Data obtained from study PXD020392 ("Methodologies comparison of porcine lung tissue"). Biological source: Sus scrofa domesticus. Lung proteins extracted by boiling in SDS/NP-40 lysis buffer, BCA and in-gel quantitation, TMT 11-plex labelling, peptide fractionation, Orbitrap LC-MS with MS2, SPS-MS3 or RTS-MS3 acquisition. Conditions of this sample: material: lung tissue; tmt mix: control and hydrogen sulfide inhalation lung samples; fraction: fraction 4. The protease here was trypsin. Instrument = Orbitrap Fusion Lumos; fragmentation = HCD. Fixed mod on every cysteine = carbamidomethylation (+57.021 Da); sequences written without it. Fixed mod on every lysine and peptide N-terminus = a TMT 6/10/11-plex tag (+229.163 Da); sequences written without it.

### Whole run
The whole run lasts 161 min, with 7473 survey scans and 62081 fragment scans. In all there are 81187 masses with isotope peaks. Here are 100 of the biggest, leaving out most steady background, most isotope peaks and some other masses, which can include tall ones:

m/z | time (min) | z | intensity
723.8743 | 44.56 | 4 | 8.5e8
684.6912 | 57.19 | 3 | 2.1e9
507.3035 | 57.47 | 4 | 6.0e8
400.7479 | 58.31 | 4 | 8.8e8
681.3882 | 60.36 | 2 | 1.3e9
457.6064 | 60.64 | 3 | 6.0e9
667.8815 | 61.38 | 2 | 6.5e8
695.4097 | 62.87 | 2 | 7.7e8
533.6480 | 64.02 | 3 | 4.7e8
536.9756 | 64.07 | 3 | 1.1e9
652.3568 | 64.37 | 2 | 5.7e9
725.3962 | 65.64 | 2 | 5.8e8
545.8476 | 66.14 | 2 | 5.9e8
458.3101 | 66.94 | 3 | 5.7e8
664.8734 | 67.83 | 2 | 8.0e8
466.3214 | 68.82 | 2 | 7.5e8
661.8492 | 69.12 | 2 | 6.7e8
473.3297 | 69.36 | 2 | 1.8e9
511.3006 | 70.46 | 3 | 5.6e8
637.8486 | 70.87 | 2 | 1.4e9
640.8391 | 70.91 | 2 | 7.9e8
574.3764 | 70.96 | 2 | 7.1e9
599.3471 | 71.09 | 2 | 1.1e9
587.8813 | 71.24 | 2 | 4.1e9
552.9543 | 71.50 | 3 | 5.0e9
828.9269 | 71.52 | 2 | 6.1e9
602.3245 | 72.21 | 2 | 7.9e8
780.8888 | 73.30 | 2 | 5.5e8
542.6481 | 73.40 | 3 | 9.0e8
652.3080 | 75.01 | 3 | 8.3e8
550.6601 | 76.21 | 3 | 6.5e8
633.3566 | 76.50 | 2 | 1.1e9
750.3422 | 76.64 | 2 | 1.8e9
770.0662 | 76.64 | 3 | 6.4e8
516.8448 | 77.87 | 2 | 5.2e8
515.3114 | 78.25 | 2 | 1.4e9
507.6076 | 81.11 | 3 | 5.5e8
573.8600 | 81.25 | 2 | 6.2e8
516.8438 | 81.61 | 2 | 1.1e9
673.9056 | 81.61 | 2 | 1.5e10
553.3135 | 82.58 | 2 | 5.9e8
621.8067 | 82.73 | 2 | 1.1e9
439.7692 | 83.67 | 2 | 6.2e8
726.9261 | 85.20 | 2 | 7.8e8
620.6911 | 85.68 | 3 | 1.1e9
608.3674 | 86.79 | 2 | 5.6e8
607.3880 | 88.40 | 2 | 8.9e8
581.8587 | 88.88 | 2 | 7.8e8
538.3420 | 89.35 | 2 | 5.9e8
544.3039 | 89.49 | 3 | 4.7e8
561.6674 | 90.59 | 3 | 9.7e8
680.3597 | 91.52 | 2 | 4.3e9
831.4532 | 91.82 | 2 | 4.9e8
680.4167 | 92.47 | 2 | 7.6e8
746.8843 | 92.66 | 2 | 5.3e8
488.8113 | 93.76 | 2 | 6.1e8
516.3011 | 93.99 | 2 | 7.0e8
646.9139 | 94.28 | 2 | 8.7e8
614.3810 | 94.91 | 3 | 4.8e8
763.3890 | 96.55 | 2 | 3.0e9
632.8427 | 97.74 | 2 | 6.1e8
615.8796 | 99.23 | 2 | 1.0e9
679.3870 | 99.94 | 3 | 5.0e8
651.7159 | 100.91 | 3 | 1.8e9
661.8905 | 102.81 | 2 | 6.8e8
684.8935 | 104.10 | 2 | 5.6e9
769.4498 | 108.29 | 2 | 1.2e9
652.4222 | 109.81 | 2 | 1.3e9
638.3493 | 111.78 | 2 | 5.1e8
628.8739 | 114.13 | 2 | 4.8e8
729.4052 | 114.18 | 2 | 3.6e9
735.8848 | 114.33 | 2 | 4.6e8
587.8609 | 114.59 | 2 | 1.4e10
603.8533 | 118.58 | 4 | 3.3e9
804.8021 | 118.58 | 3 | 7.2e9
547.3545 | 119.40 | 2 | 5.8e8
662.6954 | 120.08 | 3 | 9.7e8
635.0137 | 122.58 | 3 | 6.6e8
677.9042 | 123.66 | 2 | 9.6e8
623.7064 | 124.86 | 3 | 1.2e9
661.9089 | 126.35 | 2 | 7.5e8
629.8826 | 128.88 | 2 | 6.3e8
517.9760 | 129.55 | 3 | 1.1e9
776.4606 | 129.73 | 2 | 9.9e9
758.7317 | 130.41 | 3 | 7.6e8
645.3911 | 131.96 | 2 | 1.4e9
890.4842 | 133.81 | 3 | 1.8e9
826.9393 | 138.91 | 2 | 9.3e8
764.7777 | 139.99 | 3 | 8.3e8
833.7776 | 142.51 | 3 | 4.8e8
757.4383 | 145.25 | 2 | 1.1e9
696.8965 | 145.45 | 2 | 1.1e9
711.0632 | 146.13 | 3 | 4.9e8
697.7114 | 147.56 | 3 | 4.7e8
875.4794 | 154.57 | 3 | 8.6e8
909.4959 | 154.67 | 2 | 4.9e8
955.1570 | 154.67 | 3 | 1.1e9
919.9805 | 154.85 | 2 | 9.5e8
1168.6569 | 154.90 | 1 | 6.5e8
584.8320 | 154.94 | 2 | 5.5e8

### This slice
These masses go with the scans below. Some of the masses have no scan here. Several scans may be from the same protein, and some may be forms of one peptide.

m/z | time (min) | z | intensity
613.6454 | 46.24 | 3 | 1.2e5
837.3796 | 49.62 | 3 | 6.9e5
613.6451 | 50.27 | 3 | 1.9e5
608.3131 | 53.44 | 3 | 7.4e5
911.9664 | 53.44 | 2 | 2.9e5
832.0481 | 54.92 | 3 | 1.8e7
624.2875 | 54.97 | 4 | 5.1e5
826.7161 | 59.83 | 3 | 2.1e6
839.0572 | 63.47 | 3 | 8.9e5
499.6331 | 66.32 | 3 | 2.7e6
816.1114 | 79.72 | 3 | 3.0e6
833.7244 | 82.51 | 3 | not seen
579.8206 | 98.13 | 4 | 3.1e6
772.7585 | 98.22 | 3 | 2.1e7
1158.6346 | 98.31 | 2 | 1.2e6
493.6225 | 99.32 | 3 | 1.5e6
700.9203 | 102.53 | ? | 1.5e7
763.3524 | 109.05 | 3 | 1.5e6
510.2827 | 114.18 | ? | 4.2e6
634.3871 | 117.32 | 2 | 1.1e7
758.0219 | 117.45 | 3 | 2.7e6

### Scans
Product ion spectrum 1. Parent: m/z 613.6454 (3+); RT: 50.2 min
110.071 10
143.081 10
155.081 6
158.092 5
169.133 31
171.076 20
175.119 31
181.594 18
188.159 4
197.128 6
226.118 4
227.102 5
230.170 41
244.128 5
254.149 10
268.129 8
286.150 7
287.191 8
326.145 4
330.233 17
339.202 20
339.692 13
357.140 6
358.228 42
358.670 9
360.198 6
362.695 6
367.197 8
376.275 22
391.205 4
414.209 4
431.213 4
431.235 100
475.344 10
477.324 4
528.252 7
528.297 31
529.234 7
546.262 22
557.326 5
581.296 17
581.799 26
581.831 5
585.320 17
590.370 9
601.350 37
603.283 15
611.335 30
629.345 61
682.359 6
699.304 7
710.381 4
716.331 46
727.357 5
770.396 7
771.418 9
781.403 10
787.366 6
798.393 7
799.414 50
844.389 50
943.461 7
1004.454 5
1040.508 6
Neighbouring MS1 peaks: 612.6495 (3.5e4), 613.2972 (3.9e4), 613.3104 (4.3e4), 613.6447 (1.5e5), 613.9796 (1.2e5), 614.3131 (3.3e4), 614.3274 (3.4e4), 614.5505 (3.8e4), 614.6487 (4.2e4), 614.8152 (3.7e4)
Ions assigned: int(P[+15.9949]G-CO) 143.081 | int(GP) 155.081 | y1-NH3 158.092 | int(PV-CO) 169.133 | int(P[+15.9949]G) 171.076 | y1 175.119 | int(PV) 197.128 | intact tag 230.170 | int(GPV) 254.149 | int(P[+15.9949]GP) 268.129 | y2-NH3 286.150 | b1 287.191 | a2 330.233 | int(AP[+15.9949]GD) 357.140 | b2 358.228 | y7^2 358.670 | y3 360.198 | int(P[+15.9949]GPV) 367.197 | y4-NH3 414.209 | y4 431.235 | y5-H2O 528.252 | b4 528.297 | y5-NH3 529.234 | y5 546.262 | a5 601.350 | y6 603.283 | b5-H2O 611.335 | b5 629.345 | y7-NH3 699.304 | y7 716.331 | a7 771.418 | b7-H2O 781.403 | y8 787.366 | b7 799.414 | y9 844.389 | y10 943.461 | y11 1040.508
Rank 1: GAP[+15.9949]GTP[+15.9949]GPVGAP[+15.9949]GDAGQR
Assignment confidence: 75%
Alternatives: none in contention
Protein: Collagen type V alpha 2 chain (COL5A2, A0A8D0XNT6), if the peptide is right

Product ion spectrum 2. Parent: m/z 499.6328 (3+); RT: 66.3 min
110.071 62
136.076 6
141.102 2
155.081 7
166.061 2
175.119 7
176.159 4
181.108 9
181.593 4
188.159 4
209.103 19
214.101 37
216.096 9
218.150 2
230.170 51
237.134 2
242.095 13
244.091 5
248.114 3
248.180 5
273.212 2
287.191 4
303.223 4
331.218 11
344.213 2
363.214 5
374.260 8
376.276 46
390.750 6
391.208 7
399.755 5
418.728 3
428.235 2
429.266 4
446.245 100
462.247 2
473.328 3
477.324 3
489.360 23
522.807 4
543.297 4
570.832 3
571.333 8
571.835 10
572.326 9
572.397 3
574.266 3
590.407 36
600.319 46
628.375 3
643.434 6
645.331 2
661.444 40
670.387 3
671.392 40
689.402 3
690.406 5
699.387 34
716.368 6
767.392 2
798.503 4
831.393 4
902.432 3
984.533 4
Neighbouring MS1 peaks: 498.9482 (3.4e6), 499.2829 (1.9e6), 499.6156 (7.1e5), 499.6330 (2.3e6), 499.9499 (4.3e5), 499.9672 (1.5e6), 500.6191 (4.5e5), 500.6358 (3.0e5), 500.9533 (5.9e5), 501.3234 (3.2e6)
Ions assigned: imm(H) 110.071 | int(PG) 155.081 | int(HA-CO) 181.108 | int(HA) 209.103 | intact tag 230.170 | int(VH) 237.134 | y3-NH3^2 287.191 | a1 303.223 | b1 331.218 | y1 376.276 | y5-H2O^2 390.750 | int(PGVH) 391.208 | y5^2 399.755 | b6^2 418.728 | b2-H2O 428.235 | b2 446.245 | int(PGVHA) 462.247 | y2 489.360 | b3 543.297 | a4 572.326 | y3-H2O 572.397 | y3 590.407 | b4 600.319 | y4-H2O 643.434 | y4 661.444 | a5 671.392 | b5 699.387 | y5 798.503
Rank 1: TDPGVHATLK
Assignment confidence: 99%
Alternatives: none in contention
Protein: Collagen type V alpha 2 chain (COL5A2, A0A8D0XNT6)

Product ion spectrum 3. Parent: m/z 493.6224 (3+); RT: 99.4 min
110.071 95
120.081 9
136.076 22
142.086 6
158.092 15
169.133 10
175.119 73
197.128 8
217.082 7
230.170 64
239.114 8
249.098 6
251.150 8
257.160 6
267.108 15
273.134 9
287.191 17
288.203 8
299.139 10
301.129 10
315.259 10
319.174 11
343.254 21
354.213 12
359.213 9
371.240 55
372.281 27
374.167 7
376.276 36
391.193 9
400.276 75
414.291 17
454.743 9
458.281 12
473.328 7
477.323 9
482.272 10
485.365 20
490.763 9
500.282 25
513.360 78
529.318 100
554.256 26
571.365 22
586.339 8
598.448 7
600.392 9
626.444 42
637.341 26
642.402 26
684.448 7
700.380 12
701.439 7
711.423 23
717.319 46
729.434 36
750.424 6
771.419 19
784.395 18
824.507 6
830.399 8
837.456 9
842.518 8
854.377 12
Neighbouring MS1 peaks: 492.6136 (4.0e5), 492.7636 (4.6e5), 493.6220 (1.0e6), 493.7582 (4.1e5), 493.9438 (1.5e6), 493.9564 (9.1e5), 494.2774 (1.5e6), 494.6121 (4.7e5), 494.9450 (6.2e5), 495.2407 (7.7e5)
Ions assigned: imm(H) 110.071 | y1-NH3 158.092 | int(PV-CO) 169.133 | y1 175.119 | int(PV) 197.128 | intact tag 230.170 | int(HE-CO) 239.114 | int(HE-H2O) 249.098 | int(LH) 251.150 | y2-NH3 257.160 | int(HE) 267.108 | a1 315.259 | y5^2 319.174 | b1 343.254 | y3-NH3 354.213 | y3 371.240 | b2 414.291 | y4-H2O 482.272 | y4 500.282 | b3 529.318 | y5 637.341 | b4 642.402 | a5 701.439 | b5-H2O 711.423 | b5 729.434 | y6 750.424 | b6-H2O 824.507 | y7 837.456 | b6 842.518
Rank 1: LADISLHEPVR
Assignment confidence: 99%
Alternatives: none in contention
Protein: ATP-dependent RNA helicase (DDX31, A0A4X1T5A3)
Looks chimeric with: GLILHYYSER (3+), giving y3 391.193 | b2 400.276 | b3 513.360 | y4 554.256 | b4 626.444 | y5 717.319 | y6 854.377

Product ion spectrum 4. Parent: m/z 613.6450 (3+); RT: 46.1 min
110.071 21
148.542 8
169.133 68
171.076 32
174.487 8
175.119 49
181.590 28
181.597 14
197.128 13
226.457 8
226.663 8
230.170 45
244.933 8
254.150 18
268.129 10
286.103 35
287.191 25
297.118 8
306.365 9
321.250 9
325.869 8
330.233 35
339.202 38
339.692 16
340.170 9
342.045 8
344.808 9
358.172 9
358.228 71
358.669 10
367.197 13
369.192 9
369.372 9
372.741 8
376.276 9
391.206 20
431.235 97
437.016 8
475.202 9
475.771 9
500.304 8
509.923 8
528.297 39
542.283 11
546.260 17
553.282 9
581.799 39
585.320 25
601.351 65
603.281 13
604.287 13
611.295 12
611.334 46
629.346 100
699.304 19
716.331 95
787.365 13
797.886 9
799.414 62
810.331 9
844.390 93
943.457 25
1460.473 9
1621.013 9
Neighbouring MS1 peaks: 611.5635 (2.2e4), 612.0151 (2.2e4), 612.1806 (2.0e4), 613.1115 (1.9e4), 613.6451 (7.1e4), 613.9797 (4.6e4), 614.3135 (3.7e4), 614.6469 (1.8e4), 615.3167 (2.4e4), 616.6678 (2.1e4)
Ions assigned: int(PV-CO) 169.133 | int(P[+15.9949]G) 171.076 | y1 175.119 | int(PV) 197.128 | intact tag 230.170 | int(GPV) 254.150 | int(P[+15.9949]GP) 268.129 | int(P[+15.9949]GD) 286.103 | b1 287.191 | a2 330.233 | b2 358.228 | y7^2 358.669 | int(P[+15.9949]GPV) 367.197 | y4 431.235 | a4 500.304 | b4 528.297 | y5 546.260 | a5 601.351 | y6 603.281 | b5-H2O 611.334 | b5 629.346 | y7-NH3 699.304 | y7 716.331 | y8 787.365 | b7 799.414 | y9 844.390 | y10 943.457
Rank 1: GAP[+15.9949]GTP[+15.9949]GPVGAP[+15.9949]GDAGQR
Assignment confidence: 75%
Alternatives: none in contention
Protein: Collagen type V alpha 2 chain (COL5A2, A0A8D0XNT6), if the peptide is right

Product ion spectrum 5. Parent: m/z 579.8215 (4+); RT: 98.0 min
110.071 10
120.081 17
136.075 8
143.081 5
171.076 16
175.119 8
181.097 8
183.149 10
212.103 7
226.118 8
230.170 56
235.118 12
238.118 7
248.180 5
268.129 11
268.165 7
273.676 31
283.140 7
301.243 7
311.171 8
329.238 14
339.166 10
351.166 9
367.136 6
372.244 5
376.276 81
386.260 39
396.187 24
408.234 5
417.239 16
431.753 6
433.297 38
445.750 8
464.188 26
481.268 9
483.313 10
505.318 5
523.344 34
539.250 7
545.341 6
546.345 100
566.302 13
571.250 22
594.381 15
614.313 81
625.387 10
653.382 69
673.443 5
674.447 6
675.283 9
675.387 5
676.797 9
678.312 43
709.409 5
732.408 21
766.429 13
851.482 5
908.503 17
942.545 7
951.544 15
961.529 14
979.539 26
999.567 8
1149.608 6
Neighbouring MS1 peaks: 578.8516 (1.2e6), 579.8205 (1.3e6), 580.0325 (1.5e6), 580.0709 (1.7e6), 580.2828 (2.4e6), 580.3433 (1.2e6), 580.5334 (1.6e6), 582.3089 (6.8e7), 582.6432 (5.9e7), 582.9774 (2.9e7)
Ions assigned: int(P[+15.9949]G-CO) 143.081 | int(P[+15.9949]G) 171.076 | int(GPA) 226.118 | intact tag 230.170 | int(GPP[+15.9949]) 268.129 | int(GPL) 268.165 | y3^2 273.676 | int(GPAG) 283.140 | a1 301.243 | b1 329.238 | int(AP[+15.9949]GP) 339.166 | y1 376.276 | b2 386.260 | int(P[+15.9949]GPAG) 396.187 | y2 433.297 | b3 483.313 | y3 546.345 | a5 625.387 | b5 653.382 | y4 675.387 | y5 732.408 | b7 851.482 | b8 908.503 | y7 942.545 | a9 951.544 | b9-H2O 961.529 | b9 979.539 | y8 999.567 | b11 1149.608
Rank 1: VGPP[+15.9949]GPTGAP[+15.9949]GPAGPLGEP[+15.9949]GK
Assignment confidence: 70%
Alternatives: none in contention
Protein: Collagen type V alpha 2 chain (COL5A2, A0A8D0XNT6), if the peptide is right

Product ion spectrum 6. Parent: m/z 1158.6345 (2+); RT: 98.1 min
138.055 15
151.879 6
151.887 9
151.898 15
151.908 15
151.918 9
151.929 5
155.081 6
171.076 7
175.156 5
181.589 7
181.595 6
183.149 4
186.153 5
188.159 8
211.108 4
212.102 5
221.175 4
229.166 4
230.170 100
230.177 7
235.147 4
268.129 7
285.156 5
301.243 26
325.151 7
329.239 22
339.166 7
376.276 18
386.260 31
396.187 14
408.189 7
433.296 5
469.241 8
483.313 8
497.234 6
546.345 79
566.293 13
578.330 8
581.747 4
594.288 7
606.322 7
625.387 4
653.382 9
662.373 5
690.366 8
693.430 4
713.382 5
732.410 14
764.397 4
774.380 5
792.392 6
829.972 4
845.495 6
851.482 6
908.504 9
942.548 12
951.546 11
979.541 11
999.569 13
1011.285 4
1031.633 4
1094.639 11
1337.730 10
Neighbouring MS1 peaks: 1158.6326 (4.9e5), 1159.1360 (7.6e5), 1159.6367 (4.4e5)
Ions assigned: intact tag 230.170 | int(GPP[+15.9949]) 268.129 | a1 301.243 | int(GPP[+15.9949]G) 325.151 | b1 329.239 | int(AP[+15.9949]GP) 339.166 | y1 376.276 | b2 386.260 | int(P[+15.9949]GPAG) 396.187 | y2 433.296 | b3 483.313 | int(P[+15.9949]GPTGA) 497.234 | y3 546.345 | a5 625.387 | b5 653.382 | y5 732.410 | y6 845.495 | b7 851.482 | b8 908.504 | y7 942.548 | a9 951.546 | b9 979.541 | y8 999.569 | y12 1337.730
Rank 1: VGPP[+15.9949]GPTGAP[+15.9949]GPAGPLGEP[+15.9949]GK
Assignment confidence: 70%
Alternatives: none in contention
Protein: Collagen type V alpha 2 chain (COL5A2, A0A8D0XNT6), if the peptide is right

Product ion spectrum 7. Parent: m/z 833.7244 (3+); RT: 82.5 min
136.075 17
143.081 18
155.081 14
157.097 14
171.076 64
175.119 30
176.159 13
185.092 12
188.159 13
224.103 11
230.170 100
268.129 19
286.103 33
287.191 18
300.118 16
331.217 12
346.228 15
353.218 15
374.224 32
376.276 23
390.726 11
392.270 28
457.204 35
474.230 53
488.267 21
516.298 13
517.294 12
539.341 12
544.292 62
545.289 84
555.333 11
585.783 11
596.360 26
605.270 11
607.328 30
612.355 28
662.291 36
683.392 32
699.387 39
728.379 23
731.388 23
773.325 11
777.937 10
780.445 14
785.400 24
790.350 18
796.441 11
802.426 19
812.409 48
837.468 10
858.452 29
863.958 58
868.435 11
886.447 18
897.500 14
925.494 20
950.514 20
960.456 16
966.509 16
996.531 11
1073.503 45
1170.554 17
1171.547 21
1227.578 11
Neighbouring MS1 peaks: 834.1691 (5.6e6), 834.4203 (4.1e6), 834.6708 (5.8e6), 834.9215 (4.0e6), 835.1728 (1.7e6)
Ions assigned: y1 175.119 | intact tag 230.170 | int(P[+15.9949]GP) 268.129 | int(P[+15.9949]GD) 286.103 | b1 287.191 | int(P[+15.9949]GE) 300.118 | a2 346.228 | b2 374.224 | y4-NH3 457.204 | y4 474.230 | a4 516.298 | b4 544.292 | y11^2 585.783 | y5 605.270 | y6 662.291 | b6 728.379 | y7-NH3 773.325 | b7 785.400 | y7 790.350 | a8 858.452 | b8-H2O 868.435 | b8 886.447 | y9 960.456 | y10 1073.503 | y11 1170.554 | b11 1171.547 | y12 1227.578
Rank 1: GSP[+15.9949]GPSGTP[+15.9949]GDTGPP[+15.9949]GLQGMP[+15.9949]GER
Assignment confidence: 75%
Alternatives: none in contention
Protein: Collagen type V alpha 2 chain (COL5A2, A0A8D0XNT6), if the peptide is right

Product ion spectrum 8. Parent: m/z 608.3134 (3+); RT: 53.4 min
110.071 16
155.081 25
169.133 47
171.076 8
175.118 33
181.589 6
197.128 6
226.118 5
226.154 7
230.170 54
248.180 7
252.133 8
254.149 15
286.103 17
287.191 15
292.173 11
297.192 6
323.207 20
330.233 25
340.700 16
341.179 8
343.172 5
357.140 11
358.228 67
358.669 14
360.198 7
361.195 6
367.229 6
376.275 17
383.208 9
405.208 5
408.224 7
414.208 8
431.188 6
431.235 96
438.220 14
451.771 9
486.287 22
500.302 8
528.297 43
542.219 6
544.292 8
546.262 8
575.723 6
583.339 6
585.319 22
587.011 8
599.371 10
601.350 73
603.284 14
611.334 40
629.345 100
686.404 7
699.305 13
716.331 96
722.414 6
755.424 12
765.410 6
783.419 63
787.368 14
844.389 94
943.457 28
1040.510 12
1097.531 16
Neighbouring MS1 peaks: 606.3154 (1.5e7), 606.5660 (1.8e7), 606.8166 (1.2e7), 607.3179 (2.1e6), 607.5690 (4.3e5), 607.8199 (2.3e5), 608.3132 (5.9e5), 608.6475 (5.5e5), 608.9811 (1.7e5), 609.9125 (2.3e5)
Ions assigned: int(PG) 155.081 | int(PV-CO) 169.133 | int(P[+15.9949]G) 171.076 | y1 175.118 | int(PV) 197.128 | intact tag 230.170 | int(PGP) 252.133 | int(GPV) 254.149 | int(P[+15.9949]GD) 286.103 | b1 287.191 | a2 330.233 | int(VGAP[+15.9949]) 341.179 | y3-NH3 343.172 | int(AP[+15.9949]GD) 357.140 | b2 358.228 | y7^2 358.669 | y3 360.198 | int(PGPVG) 408.224 | y4-NH3 414.208 | y4 431.235 | a4 500.302 | b4 528.297 | int(P[+15.9949]GDAGQ) 542.219 | y5 546.262 | a5 601.350 | y6 603.284 | b5-H2O 611.334 | b5 629.345 | y7-NH3 699.305 | y7 716.331 | a7 755.424 | b7-H2O 765.410 | b7 783.419 | y8 787.368 | y9 844.389 | y10 943.457 | y11 1040.510 | y12 1097.531
Rank 1: GAP[+15.9949]GTPGPVGAP[+15.9949]GDAGQR
Assignment confidence: 75%
Alternatives: none in contention
Protein: Collagen type V alpha 2 chain (COL5A2, A0A8D0XNT6), if the peptide is right

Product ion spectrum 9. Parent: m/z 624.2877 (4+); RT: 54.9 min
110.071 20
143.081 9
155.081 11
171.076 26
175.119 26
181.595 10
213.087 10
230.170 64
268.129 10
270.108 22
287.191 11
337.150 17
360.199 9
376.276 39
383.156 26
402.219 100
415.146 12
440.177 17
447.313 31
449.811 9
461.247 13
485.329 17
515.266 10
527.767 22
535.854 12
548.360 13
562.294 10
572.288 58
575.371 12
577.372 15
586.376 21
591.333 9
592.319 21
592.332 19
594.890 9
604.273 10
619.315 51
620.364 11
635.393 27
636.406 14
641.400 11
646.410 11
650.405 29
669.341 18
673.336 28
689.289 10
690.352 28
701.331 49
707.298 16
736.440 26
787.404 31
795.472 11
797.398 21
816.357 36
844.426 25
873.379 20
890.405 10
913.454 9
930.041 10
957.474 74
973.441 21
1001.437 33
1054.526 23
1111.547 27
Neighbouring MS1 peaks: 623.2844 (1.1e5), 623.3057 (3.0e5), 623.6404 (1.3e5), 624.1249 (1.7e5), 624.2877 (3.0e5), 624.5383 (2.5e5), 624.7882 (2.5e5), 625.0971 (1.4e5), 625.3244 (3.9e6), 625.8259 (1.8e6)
Ions assigned: int(P[+15.9949]G-CO) 143.081 | int(GP) 155.081 | int(P[+15.9949]G) 171.076 | y1 175.119 | int(PD) 213.087 | intact tag 230.170 | int(P[+15.9949]GP) 268.129 | int(GPD) 270.108 | b1 287.191 | y3 360.199 | int(P[+15.9949]GPD) 383.156 | b2 402.219 | int(DP[+15.9949]GE) 415.146 | int(P[+15.9949]GPDG) 440.177 | y4 461.247 | b3 515.266 | y11^2 527.767 | y5 562.294 | b4 572.288 | y6 619.315 | a5 673.336 | y7 690.352 | b5 701.331 | y8 787.404 | b6 816.357 | y9 844.426 | b7 873.379 | y10 957.474 | a8 973.441 | b8 1001.437 | y11 1054.526 | y12 1111.547
Rank 1: GDP[+15.9949]GEDGQP[+15.9949]GPDGPP[+15.9949]GPAGTTGQR
Assignment confidence: 70%
Alternatives: none in contention
Protein: Collagen type V alpha 2 chain (COL5A2, A0A8D0XNT6), if the peptide is right

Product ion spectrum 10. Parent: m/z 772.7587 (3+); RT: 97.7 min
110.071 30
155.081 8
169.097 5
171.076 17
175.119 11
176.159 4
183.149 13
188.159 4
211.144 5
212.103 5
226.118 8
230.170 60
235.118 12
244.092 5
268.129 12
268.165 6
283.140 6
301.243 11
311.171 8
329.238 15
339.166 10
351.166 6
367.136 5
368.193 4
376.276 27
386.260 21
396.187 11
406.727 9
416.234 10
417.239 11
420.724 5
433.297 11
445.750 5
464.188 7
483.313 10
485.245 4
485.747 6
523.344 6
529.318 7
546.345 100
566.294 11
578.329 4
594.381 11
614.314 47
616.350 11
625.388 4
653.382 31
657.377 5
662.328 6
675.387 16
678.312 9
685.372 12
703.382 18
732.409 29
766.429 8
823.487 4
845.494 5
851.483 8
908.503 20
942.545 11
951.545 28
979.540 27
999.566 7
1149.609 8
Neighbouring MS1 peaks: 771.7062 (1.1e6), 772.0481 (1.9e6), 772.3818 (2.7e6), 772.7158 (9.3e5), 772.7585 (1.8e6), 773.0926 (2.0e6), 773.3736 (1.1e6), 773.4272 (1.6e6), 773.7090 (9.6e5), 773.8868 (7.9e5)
Ions assigned: int(GP) 155.081 | int(PA) 169.097 | int(P[+15.9949]G) 171.076 | int(PL-CO) 183.149 | int(PL) 211.144 | int(GPA) 226.118 | intact tag 230.170 | int(GPP[+15.9949]) 268.129 | int(GPL) 268.165 | int(GPAG) 283.140 | a1 301.243 | b1 329.238 | int(AP[+15.9949]GP) 339.166 | y1 376.276 | b2 386.260 | int(P[+15.9949]GPAG) 396.187 | y2 433.297 | b3 483.313 | y3-NH3 529.318 | y3 546.345 | a5 625.388 | b5 653.382 | y4-H2O 657.377 | y4 675.387 | y5 732.409 | a7 823.487 | y6 845.494 | b7 851.483 | b8 908.503 | y7 942.545 | a9 951.545 | b9 979.540 | y8 999.566 | b11 1149.609
Rank 1: VGPP[+15.9949]GPTGAP[+15.9949]GPAGPLGEP[+15.9949]GK
Assignment confidence: 70%
Alternatives: none in contention
Protein: Collagen type V alpha 2 chain (COL5A2, A0A8D0XNT6), if the peptide is right

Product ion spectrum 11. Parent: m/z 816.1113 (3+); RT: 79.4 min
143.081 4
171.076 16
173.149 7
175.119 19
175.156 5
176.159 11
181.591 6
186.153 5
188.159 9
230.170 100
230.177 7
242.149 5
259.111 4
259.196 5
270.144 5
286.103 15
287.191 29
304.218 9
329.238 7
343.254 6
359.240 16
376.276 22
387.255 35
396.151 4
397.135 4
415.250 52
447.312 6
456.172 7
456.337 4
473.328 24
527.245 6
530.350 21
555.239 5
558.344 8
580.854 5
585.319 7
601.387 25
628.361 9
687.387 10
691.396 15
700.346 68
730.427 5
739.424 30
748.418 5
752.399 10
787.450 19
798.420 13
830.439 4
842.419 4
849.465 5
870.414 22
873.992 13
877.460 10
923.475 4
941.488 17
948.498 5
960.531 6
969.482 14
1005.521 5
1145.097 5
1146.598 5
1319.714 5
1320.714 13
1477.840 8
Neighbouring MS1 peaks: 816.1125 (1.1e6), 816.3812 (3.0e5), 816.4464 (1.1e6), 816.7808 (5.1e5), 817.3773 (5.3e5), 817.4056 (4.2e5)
Ions assigned: no ion series assigned
Rank 1: no confident match

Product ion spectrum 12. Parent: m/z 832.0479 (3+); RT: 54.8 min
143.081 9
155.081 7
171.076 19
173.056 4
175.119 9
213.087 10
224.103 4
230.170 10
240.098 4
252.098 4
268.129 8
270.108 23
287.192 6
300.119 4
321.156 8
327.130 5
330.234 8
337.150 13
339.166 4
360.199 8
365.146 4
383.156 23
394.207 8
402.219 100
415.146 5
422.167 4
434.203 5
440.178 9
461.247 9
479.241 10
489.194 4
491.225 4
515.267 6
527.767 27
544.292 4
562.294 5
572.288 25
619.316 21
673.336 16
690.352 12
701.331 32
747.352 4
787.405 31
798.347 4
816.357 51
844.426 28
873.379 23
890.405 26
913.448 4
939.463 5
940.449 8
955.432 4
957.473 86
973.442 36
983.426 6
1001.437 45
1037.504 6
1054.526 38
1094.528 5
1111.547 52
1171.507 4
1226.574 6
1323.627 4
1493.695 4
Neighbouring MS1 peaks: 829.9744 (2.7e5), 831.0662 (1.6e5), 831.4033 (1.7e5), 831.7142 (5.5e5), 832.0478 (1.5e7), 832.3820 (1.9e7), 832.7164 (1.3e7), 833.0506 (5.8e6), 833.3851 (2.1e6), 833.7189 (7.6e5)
Ions assigned: int(P[+15.9949]G-CO) 143.081 | int(GP) 155.081 | int(P[+15.9949]G) 171.076 | int(DG) 173.056 | y1 175.119 | int(PD) 213.087 | intact tag 230.170 | int(P[+15.9949]GP) 268.129 | int(GPD) 270.108 | b1 287.192 | int(P[+15.9949]GE) 300.119 | int(GPDG) 327.130 | int(P[+15.9949]GPA) 339.166 | y3 360.199 | int(P[+15.9949]GPD) 383.156 | y8^2 394.207 | b2 402.219 | int(DP[+15.9949]GE) 415.146 | int(P[+15.9949]GPDG) 440.178 | y4 461.247 | y10^2 479.241 | b3 515.267 | y11^2 527.767 | a4 544.292 | y5 562.294 | b4 572.288 | y6 619.316 | a5 673.336 | y7 690.352 | b5 701.331 | y16^2 747.352 | y8 787.405 | b6-H2O 798.347 | b6 816.357 | y9 844.426 | b7 873.379 | y10-H2O 939.463 | y10-NH3 940.449 | y10 957.473 | a8 973.442 | b8-H2O 983.426 | b8 1001.437 | y11-NH3 1037.504 | y11 1054.526 | y12-NH3 1094.528 | y12 1111.547 | b10 1171.507 | y13 1226.574 | y14 1323.627 | y16 1493.695
Rank 1: GDP[+15.9949]GEDGQP[+15.9949]GPDGPP[+15.9949]GPAGTTGQR
Assignment confidence: 75%
Alternatives: none in contention
Protein: Collagen type V alpha 2 chain (COL5A2, A0A8D0XNT6), if the peptide is right

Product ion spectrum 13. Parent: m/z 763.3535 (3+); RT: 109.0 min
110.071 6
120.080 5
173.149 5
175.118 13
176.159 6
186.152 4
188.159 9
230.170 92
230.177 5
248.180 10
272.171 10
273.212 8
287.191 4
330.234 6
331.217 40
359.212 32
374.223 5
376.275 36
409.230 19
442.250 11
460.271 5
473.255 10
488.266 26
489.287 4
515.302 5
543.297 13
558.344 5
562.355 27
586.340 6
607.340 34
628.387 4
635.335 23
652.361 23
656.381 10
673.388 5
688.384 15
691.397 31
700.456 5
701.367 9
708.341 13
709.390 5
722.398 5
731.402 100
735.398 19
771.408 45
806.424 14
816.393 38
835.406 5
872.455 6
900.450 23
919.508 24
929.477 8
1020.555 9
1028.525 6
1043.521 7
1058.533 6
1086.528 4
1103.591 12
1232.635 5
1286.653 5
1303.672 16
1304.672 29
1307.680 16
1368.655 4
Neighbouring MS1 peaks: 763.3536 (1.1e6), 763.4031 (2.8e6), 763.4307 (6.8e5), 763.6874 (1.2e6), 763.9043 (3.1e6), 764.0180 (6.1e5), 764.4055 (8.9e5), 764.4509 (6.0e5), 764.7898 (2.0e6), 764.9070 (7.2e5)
Ions assigned: imm(H) 110.071 | imm(F) 120.080 | y1 175.118 | intact tag 230.170 | y2 272.171 | a1 331.217 | b1 359.212 | y3 409.230 | b2 473.255 | a3 558.344 | b3 586.340 | b4 701.367 | y6 708.341 | b5 816.393 | b6 929.477 | b7 1043.521
Rank 1: ENIDDLNM[+15.9949]EFNPSDHPR
Assignment confidence: 99%
Alternatives: none in contention
Protein: Cyclin Y (CCNY, A0A8D1U6D8)

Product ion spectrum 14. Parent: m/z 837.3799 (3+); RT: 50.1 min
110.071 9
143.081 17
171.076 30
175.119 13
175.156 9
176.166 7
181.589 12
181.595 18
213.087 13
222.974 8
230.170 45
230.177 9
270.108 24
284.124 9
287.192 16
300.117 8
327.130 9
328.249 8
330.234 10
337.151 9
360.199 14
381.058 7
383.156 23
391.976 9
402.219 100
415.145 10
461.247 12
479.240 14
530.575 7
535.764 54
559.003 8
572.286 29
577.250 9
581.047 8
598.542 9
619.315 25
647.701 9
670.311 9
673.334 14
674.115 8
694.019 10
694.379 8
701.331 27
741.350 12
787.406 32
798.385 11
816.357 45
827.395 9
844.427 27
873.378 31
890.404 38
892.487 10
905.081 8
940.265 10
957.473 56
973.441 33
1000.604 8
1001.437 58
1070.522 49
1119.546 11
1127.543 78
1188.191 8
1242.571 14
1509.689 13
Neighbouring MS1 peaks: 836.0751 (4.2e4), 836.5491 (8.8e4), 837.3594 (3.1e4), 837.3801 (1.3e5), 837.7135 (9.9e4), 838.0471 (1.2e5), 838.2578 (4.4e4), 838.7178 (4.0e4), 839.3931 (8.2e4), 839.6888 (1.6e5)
Ions assigned: int(P[+15.9949]G-CO) 143.081 | int(P[+15.9949]G) 171.076 | y1 175.119 | int(PD) 213.087 | intact tag 230.170 | int(GPD) 270.108 | int(GP[+15.9949]P[+15.9949]) 284.124 | b1 287.192 | int(P[+15.9949]GE) 300.117 | int(GPDG) 327.130 | y3 360.199 | int(P[+15.9949]GPD) 383.156 | b2 402.219 | int(DP[+15.9949]GE) 415.145 | y4 461.247 | y10^2 479.240 | y11^2 535.764 | b4 572.286 | y6 619.315 | y14^2 670.311 | a5 673.334 | b5 701.331 | y8 787.406 | b6 816.357 | y9-NH3 827.395 | y9 844.427 | b7 873.378 | y10 957.473 | a8 973.441 | b8 1001.437 | y11 1070.522 | y12 1127.543 | y13 1242.571 | y16 1509.689
Rank 1: GDP[+15.9949]GEDGQP[+15.9949]GPDGP[+15.9949]P[+15.9949]GPAGTTGQR
Assignment confidence: 70%
Alternatives: none in contention
Protein: Collagen type V alpha 2 chain (COL5A2, A0A8D0XNT6), if the peptide is right

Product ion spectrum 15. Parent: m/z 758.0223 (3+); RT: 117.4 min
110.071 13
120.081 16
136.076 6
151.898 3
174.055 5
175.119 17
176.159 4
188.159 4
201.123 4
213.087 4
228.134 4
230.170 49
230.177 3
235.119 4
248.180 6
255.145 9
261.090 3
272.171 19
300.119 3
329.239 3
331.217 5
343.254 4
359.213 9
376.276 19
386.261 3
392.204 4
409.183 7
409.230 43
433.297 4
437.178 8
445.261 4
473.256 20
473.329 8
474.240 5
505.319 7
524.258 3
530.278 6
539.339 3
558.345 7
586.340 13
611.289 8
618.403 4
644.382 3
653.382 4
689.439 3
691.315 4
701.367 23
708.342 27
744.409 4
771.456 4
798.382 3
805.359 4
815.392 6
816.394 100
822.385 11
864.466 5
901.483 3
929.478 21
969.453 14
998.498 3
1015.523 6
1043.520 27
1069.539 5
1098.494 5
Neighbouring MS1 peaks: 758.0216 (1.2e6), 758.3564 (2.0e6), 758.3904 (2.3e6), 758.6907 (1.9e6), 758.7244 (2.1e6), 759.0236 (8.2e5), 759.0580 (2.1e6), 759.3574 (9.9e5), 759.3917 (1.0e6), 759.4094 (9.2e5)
Compared with scan 13, the neutral mass is about 15.99 Da lighter. The peaks in common include that scan's b4, b5, b6, b7, y1, y2, y3 and y6.
Ions assigned: imm(H) 110.071 | imm(F) 120.081 | y1 175.119 | int(NI) 228.134 | intact tag 230.170 | int(HP) 235.119 | y2-NH3 255.145 | int(ME) 261.090 | y2 272.171 | int(PSD) 300.119 | a1 331.217 | b1 359.213 | y3-NH3 392.204 | y3 409.230 | int(PSDH) 437.178 | a2 445.261 | b2 473.256 | y4 524.258 | a3 558.345 | b3 586.340 | y5 611.289 | y6-NH3 691.315 | b4 701.367 | y6 708.342 | b5-H2O 798.382 | y7-NH3 805.359 | b5 816.394 | y7 822.385 | a6 901.483 | b6 929.478 | y8 969.453 | a7 1015.523 | b7 1043.520 | y9 1098.494
Rank 1: ENIDDLNMEFNPSDHPR
Assignment confidence: 99%
Alternatives: none in contention
Protein: Cyclin Y (CCNY, A0A8D1U6D8)

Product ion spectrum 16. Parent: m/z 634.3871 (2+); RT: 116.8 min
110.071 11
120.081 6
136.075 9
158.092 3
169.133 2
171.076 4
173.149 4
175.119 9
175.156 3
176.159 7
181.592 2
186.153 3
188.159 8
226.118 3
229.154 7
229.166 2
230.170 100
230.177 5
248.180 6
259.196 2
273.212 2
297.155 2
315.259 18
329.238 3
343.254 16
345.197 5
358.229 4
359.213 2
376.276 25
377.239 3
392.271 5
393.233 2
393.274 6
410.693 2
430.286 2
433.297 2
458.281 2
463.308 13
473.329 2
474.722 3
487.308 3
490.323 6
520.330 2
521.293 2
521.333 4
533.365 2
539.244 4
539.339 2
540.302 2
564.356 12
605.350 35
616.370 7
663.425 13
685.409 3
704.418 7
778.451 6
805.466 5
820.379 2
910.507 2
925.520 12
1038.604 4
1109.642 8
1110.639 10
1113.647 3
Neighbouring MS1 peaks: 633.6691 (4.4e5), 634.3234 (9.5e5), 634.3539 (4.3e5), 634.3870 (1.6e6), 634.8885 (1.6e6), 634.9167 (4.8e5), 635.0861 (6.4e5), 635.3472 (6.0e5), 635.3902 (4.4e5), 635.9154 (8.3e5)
Ions assigned: imm(F) 120.081 | intact tag 230.170 | a1 315.259 | b1 343.254 | y1 376.276 | y2 463.308 | b2 490.323 | y3 564.356 | b3 605.350 | y4 663.425 | b4 704.418 | y5 778.451 | b5 805.466 | y6 925.520
Rank 1: IFDVTSK
Assignment confidence: 99%
Alternatives: none in contention
Protein: Vacuolar protein sorting-associated protein 41 homolog (VPS41, A0A287A2I1)

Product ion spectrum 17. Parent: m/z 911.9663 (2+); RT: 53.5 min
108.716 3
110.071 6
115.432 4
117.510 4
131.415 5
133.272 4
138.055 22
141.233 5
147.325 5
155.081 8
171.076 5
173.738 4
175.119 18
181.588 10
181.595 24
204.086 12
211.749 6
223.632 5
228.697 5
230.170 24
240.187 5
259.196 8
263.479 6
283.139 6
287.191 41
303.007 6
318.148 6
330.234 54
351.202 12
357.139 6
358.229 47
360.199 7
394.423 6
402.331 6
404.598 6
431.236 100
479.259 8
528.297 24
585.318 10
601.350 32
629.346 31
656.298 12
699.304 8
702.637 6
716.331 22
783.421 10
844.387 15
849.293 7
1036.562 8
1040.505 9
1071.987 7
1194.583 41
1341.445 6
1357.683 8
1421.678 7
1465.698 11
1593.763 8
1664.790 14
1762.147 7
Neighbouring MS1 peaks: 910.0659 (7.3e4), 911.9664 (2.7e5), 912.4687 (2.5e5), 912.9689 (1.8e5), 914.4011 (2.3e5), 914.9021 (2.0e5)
Ions assigned: int(PG) 155.081 | int(P[+15.9949]G) 171.076 | y1 175.119 | intact tag 230.170 | a1 259.196 | b1 287.191 | a2 330.234 | int(PGPV) 351.202 | int(AP[+15.9949]GD) 357.139 | b2 358.229 | y3 360.199 | y4 431.236 | int(PGPVGA) 479.259 | b4 528.297 | a5 601.350 | b5 629.346 | y7-NH3 699.304 | y7 716.331 | b7 783.421 | y9 844.387 | b10 1036.562 | y11 1040.505 | y13 1194.583 | y16 1465.698
Rank 1: GAP[+15.9949]GTPGPVGAP[+15.9949]GDAGQR
Assignment confidence: 75%
Alternatives: none in contention
Protein: Collagen type V alpha 2 chain (COL5A2, A0A8D0XNT6), if the peptide is right

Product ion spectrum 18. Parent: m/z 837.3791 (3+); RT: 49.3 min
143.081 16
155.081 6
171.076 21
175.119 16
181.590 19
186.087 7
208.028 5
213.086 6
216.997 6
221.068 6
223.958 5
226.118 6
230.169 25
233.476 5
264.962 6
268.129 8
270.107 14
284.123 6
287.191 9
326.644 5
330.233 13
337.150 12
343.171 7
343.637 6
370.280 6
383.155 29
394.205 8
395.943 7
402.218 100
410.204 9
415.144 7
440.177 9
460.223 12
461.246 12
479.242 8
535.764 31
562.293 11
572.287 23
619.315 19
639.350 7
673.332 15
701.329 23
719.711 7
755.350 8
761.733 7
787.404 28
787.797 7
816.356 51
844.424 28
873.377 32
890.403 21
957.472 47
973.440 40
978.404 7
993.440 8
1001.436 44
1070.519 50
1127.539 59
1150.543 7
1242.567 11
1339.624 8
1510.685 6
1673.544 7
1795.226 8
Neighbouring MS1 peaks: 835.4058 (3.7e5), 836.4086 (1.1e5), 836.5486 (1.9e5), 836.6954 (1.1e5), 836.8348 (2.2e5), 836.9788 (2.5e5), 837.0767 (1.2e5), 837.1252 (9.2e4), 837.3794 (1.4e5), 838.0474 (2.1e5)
Ions assigned: int(P[+15.9949]G-CO) 143.081 | int(GP) 155.081 | int(P[+15.9949]G) 171.076 | y1 175.119 | int(GQ) 186.087 | int(PD) 213.086 | int(GPA) 226.118 | intact tag 230.169 | int(P[+15.9949]GP) 268.129 | int(GPD) 270.107 | int(GP[+15.9949]P[+15.9949]) 284.123 | b1 287.191 | y3-NH3 343.171 | int(P[+15.9949]GPD) 383.155 | y8^2 394.205 | b2 402.218 | int(DP[+15.9949]GE) 415.144 | int(P[+15.9949]GPDG) 440.177 | y4 461.246 | y10^2 479.242 | y11^2 535.764 | y5 562.293 | b4 572.287 | y6 619.315 | y7-NH3 673.332 | b5 701.329 | y16^2 755.350 | y8 787.404 | b6 816.356 | y9 844.424 | b7 873.377 | y10 957.472 | a8 973.440 | b8 1001.436 | y11 1070.519 | y12 1127.539 | y13 1242.567 | y14 1339.624
Rank 1: GDP[+15.9949]GEDGQP[+15.9949]GPDGP[+15.9949]P[+15.9949]GPAGTTGQR
Assignment confidence: 70%
Alternatives: none in contention
Protein: Collagen type V alpha 2 chain (COL5A2, A0A8D0XNT6), if the peptide is right

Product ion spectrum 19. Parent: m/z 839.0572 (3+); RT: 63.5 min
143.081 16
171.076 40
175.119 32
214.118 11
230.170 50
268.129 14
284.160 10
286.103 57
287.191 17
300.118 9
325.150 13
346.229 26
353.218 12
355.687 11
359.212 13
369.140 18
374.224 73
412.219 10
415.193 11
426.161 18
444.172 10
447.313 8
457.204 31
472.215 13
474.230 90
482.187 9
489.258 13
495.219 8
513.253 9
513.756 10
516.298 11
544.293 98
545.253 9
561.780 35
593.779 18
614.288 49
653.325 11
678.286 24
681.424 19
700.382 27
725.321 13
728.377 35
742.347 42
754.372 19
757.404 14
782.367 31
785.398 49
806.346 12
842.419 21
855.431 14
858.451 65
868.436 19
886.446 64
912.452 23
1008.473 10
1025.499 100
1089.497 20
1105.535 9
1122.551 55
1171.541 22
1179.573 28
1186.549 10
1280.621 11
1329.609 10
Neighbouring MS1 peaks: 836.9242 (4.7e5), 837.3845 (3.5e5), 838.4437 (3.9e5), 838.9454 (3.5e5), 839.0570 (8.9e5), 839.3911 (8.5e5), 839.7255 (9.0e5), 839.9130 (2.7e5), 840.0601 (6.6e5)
Ions assigned: y1 175.119 | intact tag 230.170 | int(P[+15.9949]GP) 268.129 | int(P[+15.9949]GL) 284.160 | int(P[+15.9949]GD) 286.103 | b1 287.191 | int(P[+15.9949]GE) 300.118 | int(GPP[+15.9949]G) 325.150 | a2 346.229 | b2 374.224 | int(P[+15.9949]GLQ) 412.219 | int(P[+15.9949]GDTG) 444.172 | y4-NH3 457.204 | y4 474.230 | y10-CH4SO^2 513.253 | y10-CH4SO^2 isotope 513.756 | a4 516.298 | b4 544.293 | y10^2 545.253 | y11-CH4SO^2 561.780 | y11^2 593.779 | y6-CH4SO 614.288 | y6 678.286 | a6 700.382 | b6 728.377 | y7-CH4SO 742.347 | a7 757.404 | b7 785.398 | y7 806.346 | y8-CH4SO 855.431 | a8 858.451 | b8-H2O 868.436 | b8 886.446 | y9-CH4SO 912.452 | y10-CH4SO 1025.499 | y10 1089.497 | y11-CH4SO 1122.551 | b11 1171.541 | y12-CH4SO 1179.573 | y11 1186.549 | y13-CH4SO 1280.621 | b13 1329.609
Rank 1: GSP[+15.9949]GPSGTP[+15.9949]GDTGPP[+15.9949]GLQGM[+15.9949]P[+15.9949]GER
Assignment confidence: 75%
Alternatives: none in contention
Protein: Collagen type V alpha 2 chain (COL5A2, A0A8D0XNT6), if the peptide is right

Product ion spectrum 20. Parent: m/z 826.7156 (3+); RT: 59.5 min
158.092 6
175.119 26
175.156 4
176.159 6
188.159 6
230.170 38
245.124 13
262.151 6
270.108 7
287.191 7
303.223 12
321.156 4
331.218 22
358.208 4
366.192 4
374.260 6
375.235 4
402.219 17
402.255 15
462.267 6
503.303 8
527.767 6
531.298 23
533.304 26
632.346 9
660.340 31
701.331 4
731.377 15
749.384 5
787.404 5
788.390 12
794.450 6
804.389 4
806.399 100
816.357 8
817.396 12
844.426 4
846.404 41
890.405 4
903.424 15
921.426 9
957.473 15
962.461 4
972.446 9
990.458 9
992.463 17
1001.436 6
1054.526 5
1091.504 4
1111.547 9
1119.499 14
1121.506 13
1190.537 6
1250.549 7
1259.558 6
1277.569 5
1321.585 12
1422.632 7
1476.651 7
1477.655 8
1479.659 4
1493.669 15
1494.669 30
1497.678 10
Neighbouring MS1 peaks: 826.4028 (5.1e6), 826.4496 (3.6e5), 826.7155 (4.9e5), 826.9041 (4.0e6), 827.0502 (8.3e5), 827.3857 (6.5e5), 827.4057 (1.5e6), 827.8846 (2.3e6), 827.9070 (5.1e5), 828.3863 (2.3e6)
Ions assigned: y1-NH3 158.092 | y1 175.119 | intact tag 230.170 | b1 287.191 | b2 402.219 | y11^2 527.767 | b5 701.331 | y8 787.404 | b6 816.357 | y9 844.426 | y10 957.473 | b8 1001.436 | y11 1054.526 | y12 1111.547
Rank 1: GDP[+15.9949]GEDGQPGPDGPP[+15.9949]GPAGTTGQR
Assignment confidence: 40%
Alternatives: none in contention
Protein: Collagen type V alpha 2 chain (COL5A2, A0A8D0XNT6), if the peptide is right

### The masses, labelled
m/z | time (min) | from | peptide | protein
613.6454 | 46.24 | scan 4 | GAP[+15.9949]GTP[+15.9949]GPVGAP[+15.9949]GDAGQR (uncertain) | COL5A2, if the peptide is right
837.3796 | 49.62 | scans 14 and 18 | GDP[+15.9949]GEDGQP[+15.9949]GPDGP[+15.9949]P[+15.9949]GPAGTTGQR (uncertain) | COL5A2, if the peptide is right
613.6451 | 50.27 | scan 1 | GAP[+15.9949]GTP[+15.9949]GPVGAP[+15.9949]GDAGQR (uncertain) | COL5A2, if the peptide is right
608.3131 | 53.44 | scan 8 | GAP[+15.9949]GTPGPVGAP[+15.9949]GDAGQR (uncertain) | COL5A2, if the peptide is right
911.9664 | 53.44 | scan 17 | GAP[+15.9949]GTPGPVGAP[+15.9949]GDAGQR (uncertain) | COL5A2, if the peptide is right
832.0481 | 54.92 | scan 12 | GDP[+15.9949]GEDGQP[+15.9949]GPDGPP[+15.9949]GPAGTTGQR (uncertain) | COL5A2, if the peptide is right
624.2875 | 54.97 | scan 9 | GDP[+15.9949]GEDGQP[+15.9949]GPDGPP[+15.9949]GPAGTTGQR (uncertain) | COL5A2, if the peptide is right
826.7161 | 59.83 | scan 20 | GDP[+15.9949]GEDGQPGPDGPP[+15.9949]GPAGTTGQR (only a guess) | COL5A2, if the peptide is right
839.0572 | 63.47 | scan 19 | GSP[+15.9949]GPSGTP[+15.9949]GDTGPP[+15.9949]GLQGM[+15.9949]P[+15.9949]GER (uncertain) | COL5A2, if the peptide is right
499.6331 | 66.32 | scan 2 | TDPGVHATLK | COL5A2
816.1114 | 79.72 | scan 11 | unknown | -
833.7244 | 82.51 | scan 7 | GSP[+15.9949]GPSGTP[+15.9949]GDTGPP[+15.9949]GLQGMP[+15.9949]GER (uncertain) | COL5A2, if the peptide is right
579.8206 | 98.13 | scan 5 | VGPP[+15.9949]GPTGAP[+15.9949]GPAGPLGEP[+15.9949]GK (uncertain) | COL5A2, if the peptide is right
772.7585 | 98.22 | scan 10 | VGPP[+15.9949]GPTGAP[+15.9949]GPAGPLGEP[+15.9949]GK (uncertain) | COL5A2, if the peptide is right
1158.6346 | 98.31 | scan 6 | VGPP[+15.9949]GPTGAP[+15.9949]GPAGPLGEP[+15.9949]GK (uncertain) | COL5A2, if the peptide is right
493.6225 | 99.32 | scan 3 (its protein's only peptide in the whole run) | LADISLHEPVR | DDX31 (rests on one peptide)
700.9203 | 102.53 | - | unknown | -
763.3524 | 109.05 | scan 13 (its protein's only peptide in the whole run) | ENIDDLNM[+15.9949]EFNPSDHPR | CCNY (rests on one peptide)
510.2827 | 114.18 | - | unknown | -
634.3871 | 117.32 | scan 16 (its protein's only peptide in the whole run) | IFDVTSK | VPS41 (rests on one peptide)
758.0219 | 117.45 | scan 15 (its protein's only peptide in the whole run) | ENIDDLNMEFNPSDHPR | CCNY (rests on one peptide)